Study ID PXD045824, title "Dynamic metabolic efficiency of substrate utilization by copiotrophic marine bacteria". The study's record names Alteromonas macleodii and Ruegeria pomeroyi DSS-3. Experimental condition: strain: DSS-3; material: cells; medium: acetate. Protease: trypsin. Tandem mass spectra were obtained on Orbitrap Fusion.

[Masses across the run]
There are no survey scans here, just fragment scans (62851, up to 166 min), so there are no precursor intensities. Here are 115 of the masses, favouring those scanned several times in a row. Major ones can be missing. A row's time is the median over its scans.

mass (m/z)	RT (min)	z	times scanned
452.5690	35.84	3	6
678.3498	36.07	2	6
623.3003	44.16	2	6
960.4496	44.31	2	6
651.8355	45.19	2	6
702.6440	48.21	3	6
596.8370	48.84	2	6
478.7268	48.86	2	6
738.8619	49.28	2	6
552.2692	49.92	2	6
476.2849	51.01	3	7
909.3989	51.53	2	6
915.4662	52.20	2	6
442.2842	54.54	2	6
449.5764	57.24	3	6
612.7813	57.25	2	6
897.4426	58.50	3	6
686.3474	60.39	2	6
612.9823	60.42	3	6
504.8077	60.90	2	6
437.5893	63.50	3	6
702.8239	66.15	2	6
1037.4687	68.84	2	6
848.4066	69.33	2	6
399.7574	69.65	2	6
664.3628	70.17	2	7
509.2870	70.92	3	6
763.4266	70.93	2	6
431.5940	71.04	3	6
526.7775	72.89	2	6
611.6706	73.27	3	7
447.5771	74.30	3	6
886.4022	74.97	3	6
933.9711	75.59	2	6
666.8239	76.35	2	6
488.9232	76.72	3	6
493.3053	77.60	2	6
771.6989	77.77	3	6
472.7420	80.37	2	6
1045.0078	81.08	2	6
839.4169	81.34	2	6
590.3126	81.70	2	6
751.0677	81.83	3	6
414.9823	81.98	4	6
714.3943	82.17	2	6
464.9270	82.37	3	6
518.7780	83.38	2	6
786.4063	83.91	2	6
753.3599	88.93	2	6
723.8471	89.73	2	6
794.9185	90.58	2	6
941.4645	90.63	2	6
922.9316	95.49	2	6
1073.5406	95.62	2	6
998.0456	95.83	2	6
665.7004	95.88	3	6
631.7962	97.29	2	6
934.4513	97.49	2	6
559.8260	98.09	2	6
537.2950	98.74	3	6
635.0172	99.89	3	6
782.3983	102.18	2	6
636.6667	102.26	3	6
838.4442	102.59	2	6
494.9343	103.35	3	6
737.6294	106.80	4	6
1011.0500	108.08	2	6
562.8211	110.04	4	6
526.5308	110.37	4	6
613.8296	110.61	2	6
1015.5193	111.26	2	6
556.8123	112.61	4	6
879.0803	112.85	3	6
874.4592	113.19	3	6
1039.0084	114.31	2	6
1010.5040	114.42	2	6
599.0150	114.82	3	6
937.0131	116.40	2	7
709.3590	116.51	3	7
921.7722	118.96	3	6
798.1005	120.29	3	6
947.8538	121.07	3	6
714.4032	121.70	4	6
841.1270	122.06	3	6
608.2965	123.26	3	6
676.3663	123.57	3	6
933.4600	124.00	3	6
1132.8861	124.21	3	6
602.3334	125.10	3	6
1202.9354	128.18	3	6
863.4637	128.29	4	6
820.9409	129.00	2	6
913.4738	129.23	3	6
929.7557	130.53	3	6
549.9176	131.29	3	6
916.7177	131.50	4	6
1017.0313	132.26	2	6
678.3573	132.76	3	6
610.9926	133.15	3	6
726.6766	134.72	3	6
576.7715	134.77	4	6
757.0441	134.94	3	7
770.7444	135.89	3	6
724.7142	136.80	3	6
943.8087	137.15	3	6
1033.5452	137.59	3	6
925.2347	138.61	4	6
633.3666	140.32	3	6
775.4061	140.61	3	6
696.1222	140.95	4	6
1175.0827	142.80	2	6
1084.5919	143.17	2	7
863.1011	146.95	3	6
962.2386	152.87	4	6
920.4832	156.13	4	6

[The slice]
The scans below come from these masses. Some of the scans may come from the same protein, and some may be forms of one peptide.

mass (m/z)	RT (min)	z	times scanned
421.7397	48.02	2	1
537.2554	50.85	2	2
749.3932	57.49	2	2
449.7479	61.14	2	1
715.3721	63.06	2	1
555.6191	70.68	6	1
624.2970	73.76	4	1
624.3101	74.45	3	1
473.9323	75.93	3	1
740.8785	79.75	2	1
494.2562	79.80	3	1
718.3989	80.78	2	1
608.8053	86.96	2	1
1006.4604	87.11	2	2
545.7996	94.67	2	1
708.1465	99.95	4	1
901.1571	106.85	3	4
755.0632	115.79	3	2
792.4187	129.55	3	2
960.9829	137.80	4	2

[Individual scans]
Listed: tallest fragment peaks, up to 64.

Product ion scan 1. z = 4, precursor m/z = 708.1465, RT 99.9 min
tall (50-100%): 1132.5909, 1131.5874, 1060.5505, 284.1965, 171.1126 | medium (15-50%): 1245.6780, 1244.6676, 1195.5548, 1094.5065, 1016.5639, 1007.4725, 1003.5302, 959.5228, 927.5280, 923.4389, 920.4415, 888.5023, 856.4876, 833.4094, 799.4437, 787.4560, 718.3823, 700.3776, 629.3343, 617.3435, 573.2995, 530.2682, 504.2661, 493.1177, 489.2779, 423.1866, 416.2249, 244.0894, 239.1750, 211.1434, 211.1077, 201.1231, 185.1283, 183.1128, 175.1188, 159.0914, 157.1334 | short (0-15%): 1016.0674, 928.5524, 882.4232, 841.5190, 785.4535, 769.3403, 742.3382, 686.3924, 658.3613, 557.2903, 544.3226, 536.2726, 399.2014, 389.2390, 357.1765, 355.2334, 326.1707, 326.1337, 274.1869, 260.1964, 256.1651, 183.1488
Possible identities:
1. KIAPGTVAVLEDDNRAPLGLVAVNPGSR (0.90)
From: PUA domain-containing protein (SPO2520, Q5LQH0)
Ion assignments:
175.1188: y1
399.2014: y4-17
416.2249: y4
530.2682: y5
629.3343: y6
700.3776: y7
799.4437: y8
959.5228: b19^2
1016.0674: b20^2
1016.5639: b20^2 13C
Apparently also in the isolation window: VALAGDTGIIDELK, 2+, precursor 707.89. Ions: b2 171.1126, y2 260.1964, b3 284.1965, b4 355.2334, y3 389.2390, y4 504.2661, y7 787.4560, y8 888.5023, y9 1003.5302, y10 1060.5505, y11 1131.5874, y12 1244.6676

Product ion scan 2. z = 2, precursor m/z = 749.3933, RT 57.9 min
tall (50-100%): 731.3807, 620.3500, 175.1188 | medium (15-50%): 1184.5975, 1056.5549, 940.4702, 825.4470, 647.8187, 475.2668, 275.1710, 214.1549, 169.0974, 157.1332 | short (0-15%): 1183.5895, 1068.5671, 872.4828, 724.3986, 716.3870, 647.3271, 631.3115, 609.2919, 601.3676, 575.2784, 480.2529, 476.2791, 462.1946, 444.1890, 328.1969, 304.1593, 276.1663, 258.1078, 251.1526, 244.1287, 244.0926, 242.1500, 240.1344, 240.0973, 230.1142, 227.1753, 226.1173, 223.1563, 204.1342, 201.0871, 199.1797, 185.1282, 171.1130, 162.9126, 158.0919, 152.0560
Possible identities:
1. ALQDKDTTFTVTR picked at isotope +2 (0.99)
From: N-methylproline demethylase, putative (SPO0166, Q5LWW9)
Ion assignments:
157.1332: a2
158.0919: y1-17
175.1188: y1
185.1282: b2
276.1663: y2
476.2791: y4
647.3271: y11-18^2
647.8187: y11-17^2
724.3986: y6
825.4470: y7
940.4702: y8
1068.5671: y9
1183.5895: y10
1184.5975: y10 13C

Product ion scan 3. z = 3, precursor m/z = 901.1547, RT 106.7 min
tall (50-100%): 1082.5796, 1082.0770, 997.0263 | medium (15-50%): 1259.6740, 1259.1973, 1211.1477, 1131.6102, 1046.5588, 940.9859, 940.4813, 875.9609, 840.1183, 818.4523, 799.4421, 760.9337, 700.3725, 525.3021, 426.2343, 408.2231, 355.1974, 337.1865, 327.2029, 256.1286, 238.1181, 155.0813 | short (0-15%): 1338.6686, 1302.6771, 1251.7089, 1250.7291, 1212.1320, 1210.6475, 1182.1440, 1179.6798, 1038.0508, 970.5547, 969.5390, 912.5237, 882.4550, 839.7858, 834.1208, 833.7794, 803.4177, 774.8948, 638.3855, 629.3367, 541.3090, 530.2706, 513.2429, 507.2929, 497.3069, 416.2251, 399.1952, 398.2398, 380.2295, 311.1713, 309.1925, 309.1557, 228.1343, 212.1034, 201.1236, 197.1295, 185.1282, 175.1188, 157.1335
Relative to scan 1, this peptide measures about 128.11 Da lighter. The peaks in common include that scan's y1, y4, y5, y6, y7 and y8.
Possible identities:
1. IAPGTVAVLEDDNRAPLGLVAVNPGSR (0.99)
From: PUA domain-containing protein (SPO2520, Q5LQH0)
Ion assignments:
155.0813: internal-PG
157.1335: a2
175.1188: y1
185.1282: b2
201.1236: internal-TV
212.1034: internal-NP
238.1181: internal-PGT-18
256.1286: internal-PGT
311.1713: internal-VNP
355.1974: internal-PGTV
399.1952: y4-17
416.2251: y4
426.2343: internal-PGTVA
513.2429: y5-17
525.3021: internal-PGTVAV
530.2706: y5
629.3367: y6
700.3725: y7
760.9337: y15^2
799.4421: y8
818.4523: y16^2
839.7858: y25^3
840.1183: y25^3 13C
875.9609: y17^2
912.5237: y9
940.4813: y18^2
940.9859: y18^2 13C
969.5390: y10
997.0263: y19^2
1038.0508: y20-17^2
1046.5588: y20^2
1082.0770: y21^2
1082.5796: y21^2 13C
1131.6102: y22^2
1179.6798: y12
1182.1440: y23^2
1210.6475: y24^2
1211.1477: y24^2 13C
1250.7291: y13

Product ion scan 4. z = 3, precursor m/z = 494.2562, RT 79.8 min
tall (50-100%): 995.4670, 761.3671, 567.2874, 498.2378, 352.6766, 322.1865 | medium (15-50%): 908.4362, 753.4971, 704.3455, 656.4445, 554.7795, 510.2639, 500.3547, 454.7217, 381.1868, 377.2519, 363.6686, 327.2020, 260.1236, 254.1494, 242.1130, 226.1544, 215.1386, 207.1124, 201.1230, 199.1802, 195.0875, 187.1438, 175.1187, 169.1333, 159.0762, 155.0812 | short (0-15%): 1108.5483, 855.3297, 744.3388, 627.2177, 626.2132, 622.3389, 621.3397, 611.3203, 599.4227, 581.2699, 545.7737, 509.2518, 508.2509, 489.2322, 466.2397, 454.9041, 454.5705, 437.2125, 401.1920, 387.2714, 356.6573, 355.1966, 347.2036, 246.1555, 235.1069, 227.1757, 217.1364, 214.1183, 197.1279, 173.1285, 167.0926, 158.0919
Possible identities:
1. TGTLLSFGHGYTAR (0.99)
From: NAD-dependent epimerase/dehydratase domain-containing protein (SPO3755, Q5LM08)
Ion assignments:
158.0919: y1-17
159.0762: b2
167.0926: internal-GH-28
173.1285: internal-LS-28
175.1187: y1
187.1438: internal-TL-28
195.0875: internal-GH
197.1279: internal-TL-18
199.1802: internal-LL-28
201.1230: internal-LS
207.1124: internal-SF-28
215.1386: internal-TL
227.1757: internal-LL
235.1069: internal-SF
242.1130: b3-18
246.1555: y2
260.1236: b3
347.2036: y3
352.6766: y6^2
355.1966: b4-18
381.1868: y7^2
454.7217: y8^2
489.2322: y9-18^2
498.2378: y9^2
510.2639: y4
545.7737: y10-18^2
554.7795: y10^2
567.2874: y5
611.3203: y11^2
704.3455: y6
744.3388: y7-17
761.3671: y7
908.4362: y8
995.4670: y9
1108.5483: y10

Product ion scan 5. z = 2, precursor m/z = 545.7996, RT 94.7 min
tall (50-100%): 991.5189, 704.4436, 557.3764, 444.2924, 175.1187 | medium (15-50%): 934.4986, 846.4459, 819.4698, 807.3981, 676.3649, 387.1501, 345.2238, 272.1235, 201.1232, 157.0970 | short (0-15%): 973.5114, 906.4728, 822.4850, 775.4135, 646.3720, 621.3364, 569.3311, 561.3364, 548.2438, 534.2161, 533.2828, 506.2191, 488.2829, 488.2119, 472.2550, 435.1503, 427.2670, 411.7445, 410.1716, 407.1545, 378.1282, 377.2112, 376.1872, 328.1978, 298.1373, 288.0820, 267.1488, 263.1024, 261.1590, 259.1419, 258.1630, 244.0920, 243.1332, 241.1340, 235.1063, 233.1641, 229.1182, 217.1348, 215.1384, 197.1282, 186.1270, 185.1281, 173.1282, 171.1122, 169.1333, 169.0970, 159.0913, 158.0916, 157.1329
Possible identities:
1. VGDDFIVGLR (0.99)
From: N-methylproline demethylase, putative (SPO0166, Q5LWW9)
Ion assignments:
157.0970: b2
158.0916: y1-17
171.1122: internal-GL
175.1187: y1
233.1641: internal-FI-28
235.1063: internal-DF-28
261.1590: internal-FI
263.1024: internal-DF
272.1235: b3
288.0820: internal-GDD
328.1978: y3-17
345.2238: y3
376.1872: internal-DFI
378.1282: internal-DDF
387.1501: b4
427.2670: y4-17
435.1503: internal-GDDF
444.2924: y4
534.2161: b5
557.3764: y5
704.4436: y6
819.4698: y7
934.4986: y8
973.5114: y9-18
991.5189: y9

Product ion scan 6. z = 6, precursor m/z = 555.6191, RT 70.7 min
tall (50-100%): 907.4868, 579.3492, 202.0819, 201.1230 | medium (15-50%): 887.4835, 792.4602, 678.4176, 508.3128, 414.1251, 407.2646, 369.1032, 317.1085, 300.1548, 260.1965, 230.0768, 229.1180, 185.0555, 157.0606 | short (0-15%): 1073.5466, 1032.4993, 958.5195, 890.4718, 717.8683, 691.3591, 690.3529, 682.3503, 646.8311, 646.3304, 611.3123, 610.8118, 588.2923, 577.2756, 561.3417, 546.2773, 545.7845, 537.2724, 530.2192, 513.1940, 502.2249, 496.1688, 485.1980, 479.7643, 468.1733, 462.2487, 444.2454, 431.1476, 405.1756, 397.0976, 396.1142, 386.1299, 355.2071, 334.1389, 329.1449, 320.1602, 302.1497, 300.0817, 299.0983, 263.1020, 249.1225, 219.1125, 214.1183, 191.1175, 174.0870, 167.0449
Possible identities: not identified

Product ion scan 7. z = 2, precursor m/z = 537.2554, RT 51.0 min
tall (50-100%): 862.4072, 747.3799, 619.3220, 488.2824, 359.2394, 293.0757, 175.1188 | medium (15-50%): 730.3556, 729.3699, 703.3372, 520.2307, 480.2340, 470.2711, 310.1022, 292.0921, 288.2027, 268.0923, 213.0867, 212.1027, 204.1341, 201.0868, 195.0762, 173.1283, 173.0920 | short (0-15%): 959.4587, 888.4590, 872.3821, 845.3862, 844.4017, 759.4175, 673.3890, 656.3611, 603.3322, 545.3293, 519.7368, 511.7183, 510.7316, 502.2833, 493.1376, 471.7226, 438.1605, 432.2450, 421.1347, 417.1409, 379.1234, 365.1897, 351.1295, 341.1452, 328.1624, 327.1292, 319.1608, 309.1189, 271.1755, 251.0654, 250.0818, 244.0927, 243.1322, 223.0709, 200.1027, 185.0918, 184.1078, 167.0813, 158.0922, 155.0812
Possible identities:
1. NPDQMEAIR (0.99)
From: NAD-dependent epimerase/dehydratase domain-containing protein (SPO3755, Q5LM08)
Ion assignments:
158.0922: y1-17
175.1188: y1
184.1078: a2
185.0918: internal-PD-28
195.0762: b2-17
212.1027: b2
213.0867: internal-PD
244.0927: internal-DQ
271.1755: y2-17
288.2027: y2
309.1189: b3-18
310.1022: b3-17
327.1292: b3
341.1452: internal-PDQ
359.2394: y3
365.1897: y6-18^2
438.1605: b4-17
470.2711: y4-18
471.7226: y8-17^2
480.2340: y8^2
488.2824: y4
619.3220: y5
729.3699: y6-18
730.3556: y6-17
747.3799: y6
844.4017: y7-18
845.3862: y7-17
862.4072: y7
959.4587: y8
Apparently also in the isolation window: AEAQQIIDGK, 2+, precursor 536.79. Ions: b2 201.0868, y2 204.1341, y3 319.1608, y4 432.2450, y5 545.3293, y6 673.3890

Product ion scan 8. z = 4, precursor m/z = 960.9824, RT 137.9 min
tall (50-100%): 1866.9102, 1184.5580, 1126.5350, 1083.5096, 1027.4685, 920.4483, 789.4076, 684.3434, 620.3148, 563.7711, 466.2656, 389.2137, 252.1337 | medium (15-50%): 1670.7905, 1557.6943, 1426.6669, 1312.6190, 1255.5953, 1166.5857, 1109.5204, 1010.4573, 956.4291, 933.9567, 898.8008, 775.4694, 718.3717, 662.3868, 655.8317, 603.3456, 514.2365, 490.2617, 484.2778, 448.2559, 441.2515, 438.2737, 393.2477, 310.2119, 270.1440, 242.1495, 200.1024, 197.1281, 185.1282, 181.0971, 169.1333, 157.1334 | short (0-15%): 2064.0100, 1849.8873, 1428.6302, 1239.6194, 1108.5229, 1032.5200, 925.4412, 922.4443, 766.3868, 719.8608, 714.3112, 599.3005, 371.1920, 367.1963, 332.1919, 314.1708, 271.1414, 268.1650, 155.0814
Possible identities:
1. ALEGLDDQNAVLAGAAPTAPVPVLMNGATYMADLTGGQK (0.99)
From: PUA domain-containing protein (SPO2520, Q5LQH0)
Ion assignments:
157.1334: a2
169.1333: internal-PV-28
185.1282: b2
197.1281: internal-PV
200.1024: internal-AGA
242.1495: internal-LAG
252.1337: internal-APT-18
268.1650: internal-APV
270.1440: internal-APT
271.1414: internal-AGAA
310.2119: internal-PVL
314.1708: b3
332.1919: y3
367.1963: internal-PTAP
371.1920: b4
389.2137: y4
393.2477: internal-PVPV
441.2515: internal-PVLM
466.2656: b5-18
484.2778: b5
490.2617: y5
599.3005: b6
603.3456: y6
718.3717: y7
789.4076: y8
920.4483: y9
925.4412: y18-17^2
933.9567: y18^2
956.4291: b9
1027.4685: b10
1083.5096: y10
1108.5229: b11-18
1126.5350: b11
1166.5857: y23^2
1184.5580: y11
1239.6194: b12
1255.5953: y12
1312.6190: y13
1426.6669: y14
1557.6943: y15
1670.7905: y16
1849.8873: y18-17
1866.9102: y18

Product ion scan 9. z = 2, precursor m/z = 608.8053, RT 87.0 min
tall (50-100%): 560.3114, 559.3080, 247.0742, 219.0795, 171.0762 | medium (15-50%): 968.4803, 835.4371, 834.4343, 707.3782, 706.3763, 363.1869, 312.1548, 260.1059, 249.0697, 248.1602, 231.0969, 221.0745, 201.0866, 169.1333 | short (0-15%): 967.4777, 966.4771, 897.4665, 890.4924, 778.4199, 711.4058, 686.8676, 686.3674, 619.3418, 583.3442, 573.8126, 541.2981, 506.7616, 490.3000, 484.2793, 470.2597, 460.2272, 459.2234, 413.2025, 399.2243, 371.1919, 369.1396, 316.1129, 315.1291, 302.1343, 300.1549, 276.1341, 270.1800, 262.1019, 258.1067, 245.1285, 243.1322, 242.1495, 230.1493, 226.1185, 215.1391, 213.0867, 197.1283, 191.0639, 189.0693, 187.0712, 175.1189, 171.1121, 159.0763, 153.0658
Possible identities:
1. VGLEALQADAET (0.90)
From: NAD-dependent epimerase/dehydratase domain-containing protein (SPO3755, Q5LM08)
Ion assignments:
231.0969: y2-18
270.1800: b3
302.1343: y3-18
399.2243: b4
470.2597: b5
583.3442: b6
711.4058: b7
897.4665: b9

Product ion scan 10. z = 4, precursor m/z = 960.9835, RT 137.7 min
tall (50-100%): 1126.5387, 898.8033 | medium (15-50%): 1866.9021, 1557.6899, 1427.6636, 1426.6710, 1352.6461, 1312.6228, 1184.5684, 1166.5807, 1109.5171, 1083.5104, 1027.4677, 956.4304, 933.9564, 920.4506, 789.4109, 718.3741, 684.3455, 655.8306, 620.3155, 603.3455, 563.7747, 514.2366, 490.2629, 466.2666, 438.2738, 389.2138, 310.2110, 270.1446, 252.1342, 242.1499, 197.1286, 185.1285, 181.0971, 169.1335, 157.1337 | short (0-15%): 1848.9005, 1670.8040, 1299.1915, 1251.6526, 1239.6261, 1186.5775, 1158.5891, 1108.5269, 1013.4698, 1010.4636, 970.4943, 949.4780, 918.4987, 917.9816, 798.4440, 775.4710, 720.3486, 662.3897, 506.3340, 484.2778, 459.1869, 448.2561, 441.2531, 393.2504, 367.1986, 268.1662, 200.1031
Same precursor as scan 8 and at about the same time. The peaks in common include scan 8's y11, y13, y14, y15, y16, y18, y18^2 and y23^2.
Possible identities:
1. ALEGLDDQNAVLAGAAPTAPVPVLMNGATYMADLTGGQK (0.99)
From: PUA domain-containing protein (SPO2520, Q5LQH0)
Ion assignments:
157.1337: a2
169.1335: internal-PV-28
185.1285: b2
197.1286: internal-PV
200.1031: internal-AGA
242.1499: internal-LAG
252.1342: internal-APT-18
268.1662: internal-APV
270.1446: internal-APT
310.2110: internal-PVL
367.1986: internal-PTAP
389.2138: y4
393.2504: internal-PVPV
441.2531: internal-PVLM
466.2666: b5-18
484.2778: b5
490.2629: y5
506.3340: internal-PVPVL
603.3455: y6
718.3741: y7
789.4109: y8
920.4506: y9
933.9564: y18^2
956.4304: b9
1027.4677: b10
1083.5104: y10
1108.5269: b11-18
1109.5171: b11-17
1126.5387: b11
1166.5807: y23^2
1184.5684: y11
1239.6261: b12
1312.6228: y13
1426.6710: y14
1427.6636: y14 13C
1557.6899: y15
1670.8040: y16
1848.9005: y18-18
1866.9021: y18

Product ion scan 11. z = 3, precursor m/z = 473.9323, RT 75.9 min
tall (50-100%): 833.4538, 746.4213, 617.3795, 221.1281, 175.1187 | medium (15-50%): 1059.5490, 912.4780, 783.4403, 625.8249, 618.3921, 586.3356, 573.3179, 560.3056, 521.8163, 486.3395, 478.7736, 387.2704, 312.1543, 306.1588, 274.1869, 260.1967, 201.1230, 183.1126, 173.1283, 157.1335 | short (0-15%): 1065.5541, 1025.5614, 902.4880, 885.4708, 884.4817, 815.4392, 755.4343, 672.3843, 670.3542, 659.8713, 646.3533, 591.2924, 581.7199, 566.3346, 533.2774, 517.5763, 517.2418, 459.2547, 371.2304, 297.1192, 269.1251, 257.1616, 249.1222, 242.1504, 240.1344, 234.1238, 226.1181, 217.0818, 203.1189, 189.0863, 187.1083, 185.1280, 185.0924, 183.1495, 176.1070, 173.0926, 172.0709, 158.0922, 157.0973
Possible identities:
1. LAGIYGPGRGPFSK (0.50)
From: NAD-dependent epimerase/dehydratase domain-containing protein (SPO3755, Q5LM08), if the peptide is right
Ion assignments:
157.1335: a2
185.1280: b2
242.1504: b3
533.2774: y10^2
672.3843: b7
884.4817: y9-18
885.4708: y9-17
902.4880: y9
1065.5541: y10

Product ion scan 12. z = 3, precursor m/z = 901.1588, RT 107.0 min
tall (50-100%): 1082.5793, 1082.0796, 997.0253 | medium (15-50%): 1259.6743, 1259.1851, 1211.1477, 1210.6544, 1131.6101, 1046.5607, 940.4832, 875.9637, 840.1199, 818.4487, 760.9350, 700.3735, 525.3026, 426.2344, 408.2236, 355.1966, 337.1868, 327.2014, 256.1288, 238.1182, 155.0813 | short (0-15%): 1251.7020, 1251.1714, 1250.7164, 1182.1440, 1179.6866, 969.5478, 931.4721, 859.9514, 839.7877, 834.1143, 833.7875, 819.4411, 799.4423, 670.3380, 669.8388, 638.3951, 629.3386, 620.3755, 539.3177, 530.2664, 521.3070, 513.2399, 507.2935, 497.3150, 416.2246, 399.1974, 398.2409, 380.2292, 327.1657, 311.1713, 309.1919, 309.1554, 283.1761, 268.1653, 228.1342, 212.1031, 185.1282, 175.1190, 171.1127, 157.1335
The same precursor as scan 3 and at about the same time. The peaks in common include scan 3's y18^2, y19^2, y20^2, y21^2, y22^2, y23^2, y24^2 and y25^3.
Possible identities:
1. IAPGTVAVLEDDNRAPLGLVAVNPGSR (0.99)
From: PUA domain-containing protein (SPO2520, Q5LQH0)
Ion assignments:
155.0813: internal-PG
157.1335: a2
171.1127: internal-VA
175.1190: y1
185.1282: b2
212.1031: internal-NP
238.1182: internal-PGT-18
256.1288: internal-PGT
268.1653: internal-PLG
311.1713: internal-VNP
327.1657: internal-APGT
355.1966: internal-PGTV
399.1974: y4-17
416.2246: y4
426.2344: internal-PGTVA
513.2399: y5-17
521.3070: b6-18
525.3026: internal-PGTVAV
530.2664: y5
539.3177: b6
629.3386: y6
700.3735: y7
760.9350: y15^2
799.4423: y8
818.4487: y16^2
839.7877: y25^3
840.1199: y25^3 13C
875.9637: y17^2
931.4721: y18-18^2
940.4832: y18^2
969.5478: y10
997.0253: y19^2
1046.5607: y20^2
1082.0796: y21^2
1082.5793: y21^2 13C
1131.6101: y22^2
1179.6866: y12
1182.1440: y23^2
1210.6544: y24^2
1211.1477: y24^2 13C
1250.7164: y13
1259.1851: y25^2

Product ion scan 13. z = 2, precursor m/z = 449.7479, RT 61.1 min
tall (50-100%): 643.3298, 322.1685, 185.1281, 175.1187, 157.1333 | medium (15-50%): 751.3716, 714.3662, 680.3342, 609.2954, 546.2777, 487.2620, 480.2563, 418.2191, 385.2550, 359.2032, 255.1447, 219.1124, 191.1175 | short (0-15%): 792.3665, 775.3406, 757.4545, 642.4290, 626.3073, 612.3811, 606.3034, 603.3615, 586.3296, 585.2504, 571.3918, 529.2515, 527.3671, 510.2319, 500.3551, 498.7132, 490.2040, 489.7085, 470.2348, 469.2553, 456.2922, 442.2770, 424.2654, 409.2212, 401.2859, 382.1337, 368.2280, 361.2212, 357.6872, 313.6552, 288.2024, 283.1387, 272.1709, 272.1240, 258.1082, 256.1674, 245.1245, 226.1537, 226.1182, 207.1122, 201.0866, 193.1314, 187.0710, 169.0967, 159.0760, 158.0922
Possible identities:
1. ALAPQGWR (0.99)
From: NAD-dependent epimerase/dehydratase domain-containing protein (SPO3755, Q5LM08)
Ion assignments:
157.1333: a2
158.0922: y1-17
169.0967: internal-AP
175.1187: y1
185.1281: b2
226.1182: internal-PQ
256.1674: b3
283.1387: internal-PQG
313.6552: y5-17^2
322.1685: y5^2
357.6872: y6^2
418.2191: y3
529.2515: y4-17
546.2777: y4
626.3073: y5-17
643.3298: y5
714.3662: y6

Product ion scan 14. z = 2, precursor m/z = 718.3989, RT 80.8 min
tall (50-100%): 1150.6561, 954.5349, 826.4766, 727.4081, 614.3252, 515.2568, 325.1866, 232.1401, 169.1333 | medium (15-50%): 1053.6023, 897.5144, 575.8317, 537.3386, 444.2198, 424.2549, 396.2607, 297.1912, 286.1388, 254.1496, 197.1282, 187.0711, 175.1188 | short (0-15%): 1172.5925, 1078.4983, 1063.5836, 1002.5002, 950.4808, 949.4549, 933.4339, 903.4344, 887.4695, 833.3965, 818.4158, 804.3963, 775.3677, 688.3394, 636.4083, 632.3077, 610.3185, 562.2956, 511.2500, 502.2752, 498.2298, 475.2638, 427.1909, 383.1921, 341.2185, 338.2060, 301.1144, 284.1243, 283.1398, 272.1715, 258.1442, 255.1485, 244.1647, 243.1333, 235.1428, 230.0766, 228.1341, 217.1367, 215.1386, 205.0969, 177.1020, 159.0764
Possible identities:
1. GEVPVGAVIVAPDGR (0.99)
From: tRNA-specific adenosine deaminase (tadA, Q5LP67)
Ion assignments:
159.0764: a2
169.1333: internal-VP-28
175.1188: y1
187.0711: b2
197.1282: internal-VP
228.1341: internal-VGA
232.1401: y2
254.1496: internal-PVG
258.1442: a3
284.1243: internal-APD
286.1388: b3
325.1866: internal-PVGA
341.2185: internal-GAVI
383.1921: b4
424.2549: internal-PVGAV
427.1909: y4-17
444.2198: y4
498.2298: y5-17
515.2568: y5
537.3386: internal-PVGAVI
575.8317: y12^2
610.3185: b7
614.3252: y6
727.4081: y7
826.4766: y8
897.5144: y9
954.5349: y10
1053.6023: y11
1150.6561: y12

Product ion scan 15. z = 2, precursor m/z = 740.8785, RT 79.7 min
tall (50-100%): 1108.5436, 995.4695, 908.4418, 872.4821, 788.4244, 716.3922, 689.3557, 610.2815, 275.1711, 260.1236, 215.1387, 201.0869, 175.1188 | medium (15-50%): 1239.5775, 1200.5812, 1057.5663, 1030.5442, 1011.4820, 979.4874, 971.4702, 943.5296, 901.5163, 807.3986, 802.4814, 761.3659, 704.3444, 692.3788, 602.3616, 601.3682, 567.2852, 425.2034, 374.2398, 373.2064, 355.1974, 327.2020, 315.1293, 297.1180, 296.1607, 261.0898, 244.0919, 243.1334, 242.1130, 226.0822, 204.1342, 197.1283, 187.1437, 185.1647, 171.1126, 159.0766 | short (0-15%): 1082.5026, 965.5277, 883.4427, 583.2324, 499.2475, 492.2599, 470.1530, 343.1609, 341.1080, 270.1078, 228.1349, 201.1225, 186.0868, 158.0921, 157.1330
Same neutral mass as scan 4, in a different charge state and at about the same time. Recurring here: that scan's b3, y1, y5, y6, y7, y8, y9 and y10.
Possible identities:
1. TGTLLSFGHGYTAR (0.99)
From: NAD-dependent epimerase/dehydratase domain-containing protein (SPO3755, Q5LM08)
Ion assignments:
158.0921: y1-17
159.0766: b2
175.1188: y1
242.1130: b3-18
260.1236: b3
355.1974: b4-18
373.2064: b4
492.2599: y4-18
567.2852: y5
704.3444: y6
761.3659: y7
908.4418: y8
995.4695: y9
1108.5436: y10

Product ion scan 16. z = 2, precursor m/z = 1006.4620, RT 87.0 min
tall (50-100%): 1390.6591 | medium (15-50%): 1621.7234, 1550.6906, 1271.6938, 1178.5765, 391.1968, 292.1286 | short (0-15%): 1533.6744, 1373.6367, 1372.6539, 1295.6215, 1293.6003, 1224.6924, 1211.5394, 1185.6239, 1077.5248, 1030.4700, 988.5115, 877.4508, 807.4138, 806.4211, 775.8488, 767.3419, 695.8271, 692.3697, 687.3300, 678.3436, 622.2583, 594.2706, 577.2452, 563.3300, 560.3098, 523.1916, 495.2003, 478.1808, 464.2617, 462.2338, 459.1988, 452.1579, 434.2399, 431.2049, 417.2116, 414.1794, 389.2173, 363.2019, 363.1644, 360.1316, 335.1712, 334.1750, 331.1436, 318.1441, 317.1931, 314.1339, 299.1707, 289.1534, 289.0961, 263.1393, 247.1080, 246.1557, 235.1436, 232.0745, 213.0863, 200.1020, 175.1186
Possible identities:
1. GAYVAC(+57.02)PDTAEANEVFAAR (0.99)
From: Transcriptional regulator, GntR family (SPOA0301, Q5LKS8)
Ion assignments:
175.1186: y1
213.0863: internal-PD
232.0745: internal-AC(+57.02)
235.1436: internal-YV-28
246.1557: y2
263.1393: internal-YV
292.1286: b3
314.1339: internal-PDT
317.1931: y3
331.1436: internal-VAC(+57.02)
334.1750: internal-AYV
363.2019: a4
389.2173: internal-VFAA
391.1968: b4
434.2399: a5
462.2338: b5
464.2617: y4
563.3300: y5
594.2706: a6
622.2583: b6
692.3697: y6
695.8271: y13^2
767.3419: y14-17^2
775.8488: y14^2
806.4211: y7
877.4508: y8
1077.5248: y10
1178.5765: y11
1293.6003: y12
1372.6539: y13-18
1373.6367: y13-17
1390.6591: y13
1533.6744: y14-17
1550.6906: y14
1621.7234: y15

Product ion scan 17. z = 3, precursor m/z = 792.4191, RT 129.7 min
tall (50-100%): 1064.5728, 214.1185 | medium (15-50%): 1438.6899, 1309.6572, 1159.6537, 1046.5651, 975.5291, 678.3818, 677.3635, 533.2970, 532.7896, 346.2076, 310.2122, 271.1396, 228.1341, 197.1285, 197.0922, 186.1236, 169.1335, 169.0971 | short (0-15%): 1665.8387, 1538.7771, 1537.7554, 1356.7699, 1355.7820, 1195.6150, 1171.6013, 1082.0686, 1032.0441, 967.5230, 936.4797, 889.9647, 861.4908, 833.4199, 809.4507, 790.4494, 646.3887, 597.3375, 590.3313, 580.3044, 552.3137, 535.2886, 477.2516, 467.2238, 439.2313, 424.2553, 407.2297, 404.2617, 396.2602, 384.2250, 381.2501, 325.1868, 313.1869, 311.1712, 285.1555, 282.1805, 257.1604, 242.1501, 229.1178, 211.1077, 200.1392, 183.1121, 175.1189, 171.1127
Possible identities:
1. ALIAGNPQTVETNLDGAFQLFR (0.25)
2. PSKPAYARSKPEGRPDHTPKR (0.10)
Another sequence also explains some of the peaks.
From: N-methylproline demethylase, putative (SPO0166, Q5LWW9), if the peptide is right
Ion assignments (top candidate):
175.1189: y1
477.2516: y8^2
1195.6150: b12
1309.6572: b13
1537.7554: b15
1665.8387: b17

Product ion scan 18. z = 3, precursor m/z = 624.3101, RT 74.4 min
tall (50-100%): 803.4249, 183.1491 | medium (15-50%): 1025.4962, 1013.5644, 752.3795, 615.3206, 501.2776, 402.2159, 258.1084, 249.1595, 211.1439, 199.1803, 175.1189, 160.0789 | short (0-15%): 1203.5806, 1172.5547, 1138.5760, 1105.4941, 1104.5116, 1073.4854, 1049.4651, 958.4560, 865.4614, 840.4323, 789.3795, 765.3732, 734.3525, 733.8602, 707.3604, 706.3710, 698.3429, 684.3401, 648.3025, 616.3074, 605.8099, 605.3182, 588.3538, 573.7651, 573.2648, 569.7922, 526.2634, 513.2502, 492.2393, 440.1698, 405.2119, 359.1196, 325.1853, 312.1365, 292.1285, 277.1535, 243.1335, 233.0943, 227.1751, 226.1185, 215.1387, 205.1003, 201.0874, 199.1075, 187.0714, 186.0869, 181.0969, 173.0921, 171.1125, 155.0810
Possible identities:
1. IYQAGEALC(+57.02)IHNPATGR (0.99)
From: N-methylproline demethylase, putative (SPO0166, Q5LWW9)
Ion assignments:
175.1189: y1
249.1595: a2
258.1084: internal-AGE
277.1535: b2
405.2119: b3
501.2776: y5
513.2502: y9^2
569.7922: y10^2
615.3206: y6
698.3429: y13^2
733.8602: y14^2
734.3525: b13^2
752.3795: y7
789.3795: y15-17^2
865.4614: y8
1025.4962: y9
1138.5760: y10
Apparently also in the isolation window: MTPIPTISTER, 2+, precursor 623.33. Ions: b2 233.0943, y4 492.2393, y6 706.3710, y7 803.4249, y9 1013.5644

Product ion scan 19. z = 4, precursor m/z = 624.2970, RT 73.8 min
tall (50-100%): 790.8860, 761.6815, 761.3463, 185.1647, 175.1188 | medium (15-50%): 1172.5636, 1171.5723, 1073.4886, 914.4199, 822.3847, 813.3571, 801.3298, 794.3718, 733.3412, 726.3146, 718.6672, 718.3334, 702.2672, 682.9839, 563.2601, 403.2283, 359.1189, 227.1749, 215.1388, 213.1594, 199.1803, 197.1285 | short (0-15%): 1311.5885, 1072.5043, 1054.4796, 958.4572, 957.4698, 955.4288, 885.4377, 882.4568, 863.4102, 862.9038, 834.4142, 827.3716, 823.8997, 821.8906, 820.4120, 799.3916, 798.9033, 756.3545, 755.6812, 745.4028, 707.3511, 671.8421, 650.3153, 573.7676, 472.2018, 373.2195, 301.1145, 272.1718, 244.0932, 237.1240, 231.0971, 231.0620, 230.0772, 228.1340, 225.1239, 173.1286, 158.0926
Possible identities:
1. IVEGREDDIRPC(+57.02)VGATYC(+57.02)LDR (0.90)
From: N-methylproline demethylase, putative (SPO0166, Q5LWW9)
Ion assignments:
158.0926: y1-17
175.1188: y1
185.1647: a2
213.1594: b2
228.1340: internal-VGA
403.2283: y3
563.2601: y4
718.3334: y18^3
718.6672: y18^3 13C
761.3463: y19^3
761.6815: y19^3 13C
790.8860: y13^2
794.3718: y20^3
799.3916: b7
827.3716: y6
834.4142: b15^2
914.4199: b8
955.4288: y8
957.4698: b17-18^2
1311.5885: y11

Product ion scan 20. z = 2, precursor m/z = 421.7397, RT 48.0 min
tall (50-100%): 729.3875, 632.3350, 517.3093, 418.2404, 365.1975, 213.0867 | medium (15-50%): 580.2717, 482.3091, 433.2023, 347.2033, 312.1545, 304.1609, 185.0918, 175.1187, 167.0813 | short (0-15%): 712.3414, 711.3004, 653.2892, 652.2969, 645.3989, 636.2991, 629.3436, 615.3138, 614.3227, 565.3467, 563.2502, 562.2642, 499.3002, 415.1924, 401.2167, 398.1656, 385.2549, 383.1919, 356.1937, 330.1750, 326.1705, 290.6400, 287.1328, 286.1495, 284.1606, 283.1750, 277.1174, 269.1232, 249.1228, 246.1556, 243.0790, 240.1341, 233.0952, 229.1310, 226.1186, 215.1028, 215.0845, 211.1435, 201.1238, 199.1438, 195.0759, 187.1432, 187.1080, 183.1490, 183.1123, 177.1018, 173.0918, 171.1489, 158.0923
Possible identities:
1. IPDVATAR (0.99)
From: N-methylproline demethylase, putative (SPO0166, Q5LWW9)
Ion assignments:
158.0923: y1-17
173.0918: internal-AT
175.1187: y1
183.1490: a2
185.0918: internal-PD-28
187.1080: internal-DV-28
211.1435: b2
213.0867: internal-PD
215.1028: internal-DV
229.1310: y2-17
246.1556: y2
312.1545: internal-PDV
326.1705: b3
330.1750: y3-17
347.2033: y3
356.1937: y7-18^2
365.1975: y7^2
383.1919: internal-PDVA
401.2167: y4-17
418.2404: y4
499.3002: y5-18
517.3093: y5
614.3227: y6-18
615.3138: y6-17
632.3350: y6
729.3875: y7

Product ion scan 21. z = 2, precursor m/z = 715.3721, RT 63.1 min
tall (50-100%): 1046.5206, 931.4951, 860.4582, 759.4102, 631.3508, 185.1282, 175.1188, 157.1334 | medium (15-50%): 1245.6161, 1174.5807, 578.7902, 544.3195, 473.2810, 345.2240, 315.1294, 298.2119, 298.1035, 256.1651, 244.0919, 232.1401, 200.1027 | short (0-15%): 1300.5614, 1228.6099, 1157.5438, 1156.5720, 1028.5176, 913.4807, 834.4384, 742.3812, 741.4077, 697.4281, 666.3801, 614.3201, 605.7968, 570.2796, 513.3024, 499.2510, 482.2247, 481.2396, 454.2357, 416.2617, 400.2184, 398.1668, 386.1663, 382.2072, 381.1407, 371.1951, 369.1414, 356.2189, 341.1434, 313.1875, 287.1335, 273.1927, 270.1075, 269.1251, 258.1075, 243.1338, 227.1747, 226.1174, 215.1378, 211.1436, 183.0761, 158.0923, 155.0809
Possible identities:
1. ALAQDATQSAGALGR (0.99)
From: Transcriptional regulator, AsnC family (SPO1368, Q5LTP5)
Ion assignments:
157.1334: a2
158.0923: y1-17
175.1188: y1
185.1282: b2
200.1027: internal-AQ
232.1401: y2
244.0919: internal-QD
256.1651: b3
269.1251: internal-QSA-18
287.1335: internal-QSA
313.1875: internal-LAQ
315.1294: internal-AQD
345.2240: y3
386.1663: internal-AQDA
416.2617: y4
473.2810: y5
481.2396: b5-18
482.2247: b5-17
499.2510: b5
544.3195: y6
578.7902: y12-18^2
614.3201: y7-17
631.3508: y7
742.3812: y8-17
759.4102: y8
860.4582: y9
913.4807: y10-18
931.4951: y10
1028.5176: y11-18
1046.5206: y11
1156.5720: y12-18
1157.5438: y12-17
1174.5807: y12
1245.6161: y13

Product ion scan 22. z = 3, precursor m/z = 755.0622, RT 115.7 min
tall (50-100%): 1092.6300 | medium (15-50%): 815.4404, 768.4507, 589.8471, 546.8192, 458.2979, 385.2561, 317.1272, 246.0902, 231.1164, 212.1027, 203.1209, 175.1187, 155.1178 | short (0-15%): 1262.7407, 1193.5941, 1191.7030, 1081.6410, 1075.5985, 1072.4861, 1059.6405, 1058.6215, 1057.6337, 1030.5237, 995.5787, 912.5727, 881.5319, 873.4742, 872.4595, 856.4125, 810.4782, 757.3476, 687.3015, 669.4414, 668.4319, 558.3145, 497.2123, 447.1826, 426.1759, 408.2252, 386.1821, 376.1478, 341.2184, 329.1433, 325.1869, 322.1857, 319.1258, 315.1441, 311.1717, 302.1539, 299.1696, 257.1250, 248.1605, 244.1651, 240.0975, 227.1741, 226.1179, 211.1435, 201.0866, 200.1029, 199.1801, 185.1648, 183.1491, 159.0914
Possible identities:
1. VMAEQQWQAVPNLPLHVFR (0.99)
From: NAD-dependent epimerase/dehydratase domain-containing protein (SPO3755, Q5LM08)
Ion assignments:
159.0914: imm(W)
175.1187: y1
203.1209: a2
231.1164: b2
299.1696: internal-QAV
302.1539: b3
311.1717: internal-VPN
322.1857: y2
325.1869: internal-PNL
329.1433: internal-AEQ
386.1821: internal-WQA
546.8192: y9^2
558.3145: y4
768.4507: y6
881.5319: y7
995.5787: y8
1072.4861: b9
1075.5985: y9-17
1092.6300: y9
1191.7030: y10
1262.7407: y11

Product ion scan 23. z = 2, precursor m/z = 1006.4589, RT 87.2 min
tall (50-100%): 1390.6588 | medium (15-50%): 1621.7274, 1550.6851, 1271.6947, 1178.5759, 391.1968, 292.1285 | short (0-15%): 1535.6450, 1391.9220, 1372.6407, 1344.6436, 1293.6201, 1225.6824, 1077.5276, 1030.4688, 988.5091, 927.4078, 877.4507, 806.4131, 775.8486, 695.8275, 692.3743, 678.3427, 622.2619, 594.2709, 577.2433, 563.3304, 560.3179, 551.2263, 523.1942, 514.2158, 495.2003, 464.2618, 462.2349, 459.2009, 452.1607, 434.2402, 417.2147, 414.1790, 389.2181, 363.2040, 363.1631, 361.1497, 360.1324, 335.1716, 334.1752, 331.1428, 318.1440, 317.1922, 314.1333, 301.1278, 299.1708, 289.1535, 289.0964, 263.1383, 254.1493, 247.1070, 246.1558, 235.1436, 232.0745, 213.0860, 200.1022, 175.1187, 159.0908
The same precursor as scan 16 and at about the same time. Shared peaks include scan 16's y8, y10, y11, y13, y13^2, y14, y14^2 and y15.
Possible identities:
1. GAYVAC(+57.02)PDTAEANEVFAAR (0.99)
From: Transcriptional regulator, GntR family (SPOA0301, Q5LKS8)
Ion assignments:
175.1187: y1
213.0860: internal-PD
232.0745: internal-AC(+57.02)
235.1436: internal-YV-28
246.1558: y2
263.1383: internal-YV
292.1285: b3
314.1333: internal-PDT
317.1922: y3
331.1428: internal-VAC(+57.02)
334.1752: internal-AYV
363.2040: a4
389.2181: internal-VFAA
391.1968: b4
434.2402: a5
462.2349: b5
464.2618: y4
514.2158: internal-PDTAE
563.3304: y5
594.2709: a6
622.2619: b6
692.3743: y6
695.8275: y13^2
775.8486: y14^2
806.4131: y7
877.4507: y8
1077.5276: y10
1178.5759: y11
1372.6407: y13-18
1390.6588: y13
1550.6851: y14
1621.7274: y15

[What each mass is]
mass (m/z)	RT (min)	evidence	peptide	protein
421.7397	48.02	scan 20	IPDVATAR	N-methylproline demethylase, putative (Q5LWW9)
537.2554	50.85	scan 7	NPDQMEAIR	NAD-dependent epimerase/dehydratase domain-containing protein (Q5LM08)
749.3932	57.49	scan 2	ALQDKDTTFTVTR picked at isotope +2	N-methylproline demethylase, putative (Q5LWW9)
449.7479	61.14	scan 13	ALAPQGWR	NAD-dependent epimerase/dehydratase domain-containing protein (Q5LM08)
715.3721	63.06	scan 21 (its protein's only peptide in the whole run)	ALAQDATQSAGALGR	Transcriptional regulator, AsnC family (Q5LTP5) (rests on one peptide)
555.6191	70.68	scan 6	unassigned	-
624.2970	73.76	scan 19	IVEGREDDIRPC(+57.02)VGATYC(+57.02)LDR	N-methylproline demethylase, putative (Q5LWW9)
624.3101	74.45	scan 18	IYQAGEALC(+57.02)IHNPATGR	N-methylproline demethylase, putative (Q5LWW9)
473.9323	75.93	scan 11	LAGIYGPGRGPFSK (only a guess)	NAD-dependent epimerase/dehydratase domain-containing protein (Q5LM08), if the peptide is right
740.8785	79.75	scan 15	TGTLLSFGHGYTAR	NAD-dependent epimerase/dehydratase domain-containing protein (Q5LM08)
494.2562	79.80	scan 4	TGTLLSFGHGYTAR	NAD-dependent epimerase/dehydratase domain-containing protein (Q5LM08)
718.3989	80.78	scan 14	GEVPVGAVIVAPDGR	tadA
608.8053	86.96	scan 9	VGLEALQADAET	NAD-dependent epimerase/dehydratase domain-containing protein (Q5LM08)
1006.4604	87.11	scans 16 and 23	GAYVAC(+57.02)PDTAEANEVFAAR	Transcriptional regulator, GntR family (Q5LKS8)
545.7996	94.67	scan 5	VGDDFIVGLR	N-methylproline demethylase, putative (Q5LWW9)
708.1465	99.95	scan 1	KIAPGTVAVLEDDNRAPLGLVAVNPGSR	PUA domain-containing protein (Q5LQH0)
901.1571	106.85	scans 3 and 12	IAPGTVAVLEDDNRAPLGLVAVNPGSR	PUA domain-containing protein (Q5LQH0)
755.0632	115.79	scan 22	VMAEQQWQAVPNLPLHVFR	NAD-dependent epimerase/dehydratase domain-containing protein (Q5LM08)
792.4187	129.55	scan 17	ALIAGNPQTVETNLDGAFQLFR (only a guess)	N-methylproline demethylase, putative (Q5LWW9), if the peptide is right
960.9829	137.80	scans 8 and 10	ALEGLDDQNAVLAGAAPTAPVPVLMNGATYMADLTGGQK	PUA domain-containing protein (Q5LQH0)

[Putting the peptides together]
- Scans 1, 3, 8, 10 and 12: 3 peptides of PUA domain-containing protein (SPO2520, Q5LQH0). These scans cover residues 44-71 and 171-209 of its 403 residues.
- Scans 2, 5, 18, 19 and 20: 5 peptides of N-methylproline demethylase, putative (SPO0166, Q5LWW9). These scans cover residues 212-221, 301-308, 335-372 and 562-574 of its 681 residues. Scan 17 may belong here too.
- Scans 4, 7, 9, 13, 15 and 22: 5 peptides of NAD-dependent epimerase/dehydratase domain-containing protein (SPO3755, Q5LM08). These scans cover residues 2-15, 20-27, 34-42, 129-147 and 272-283 of its 283 residues. Scan 11 may belong here too.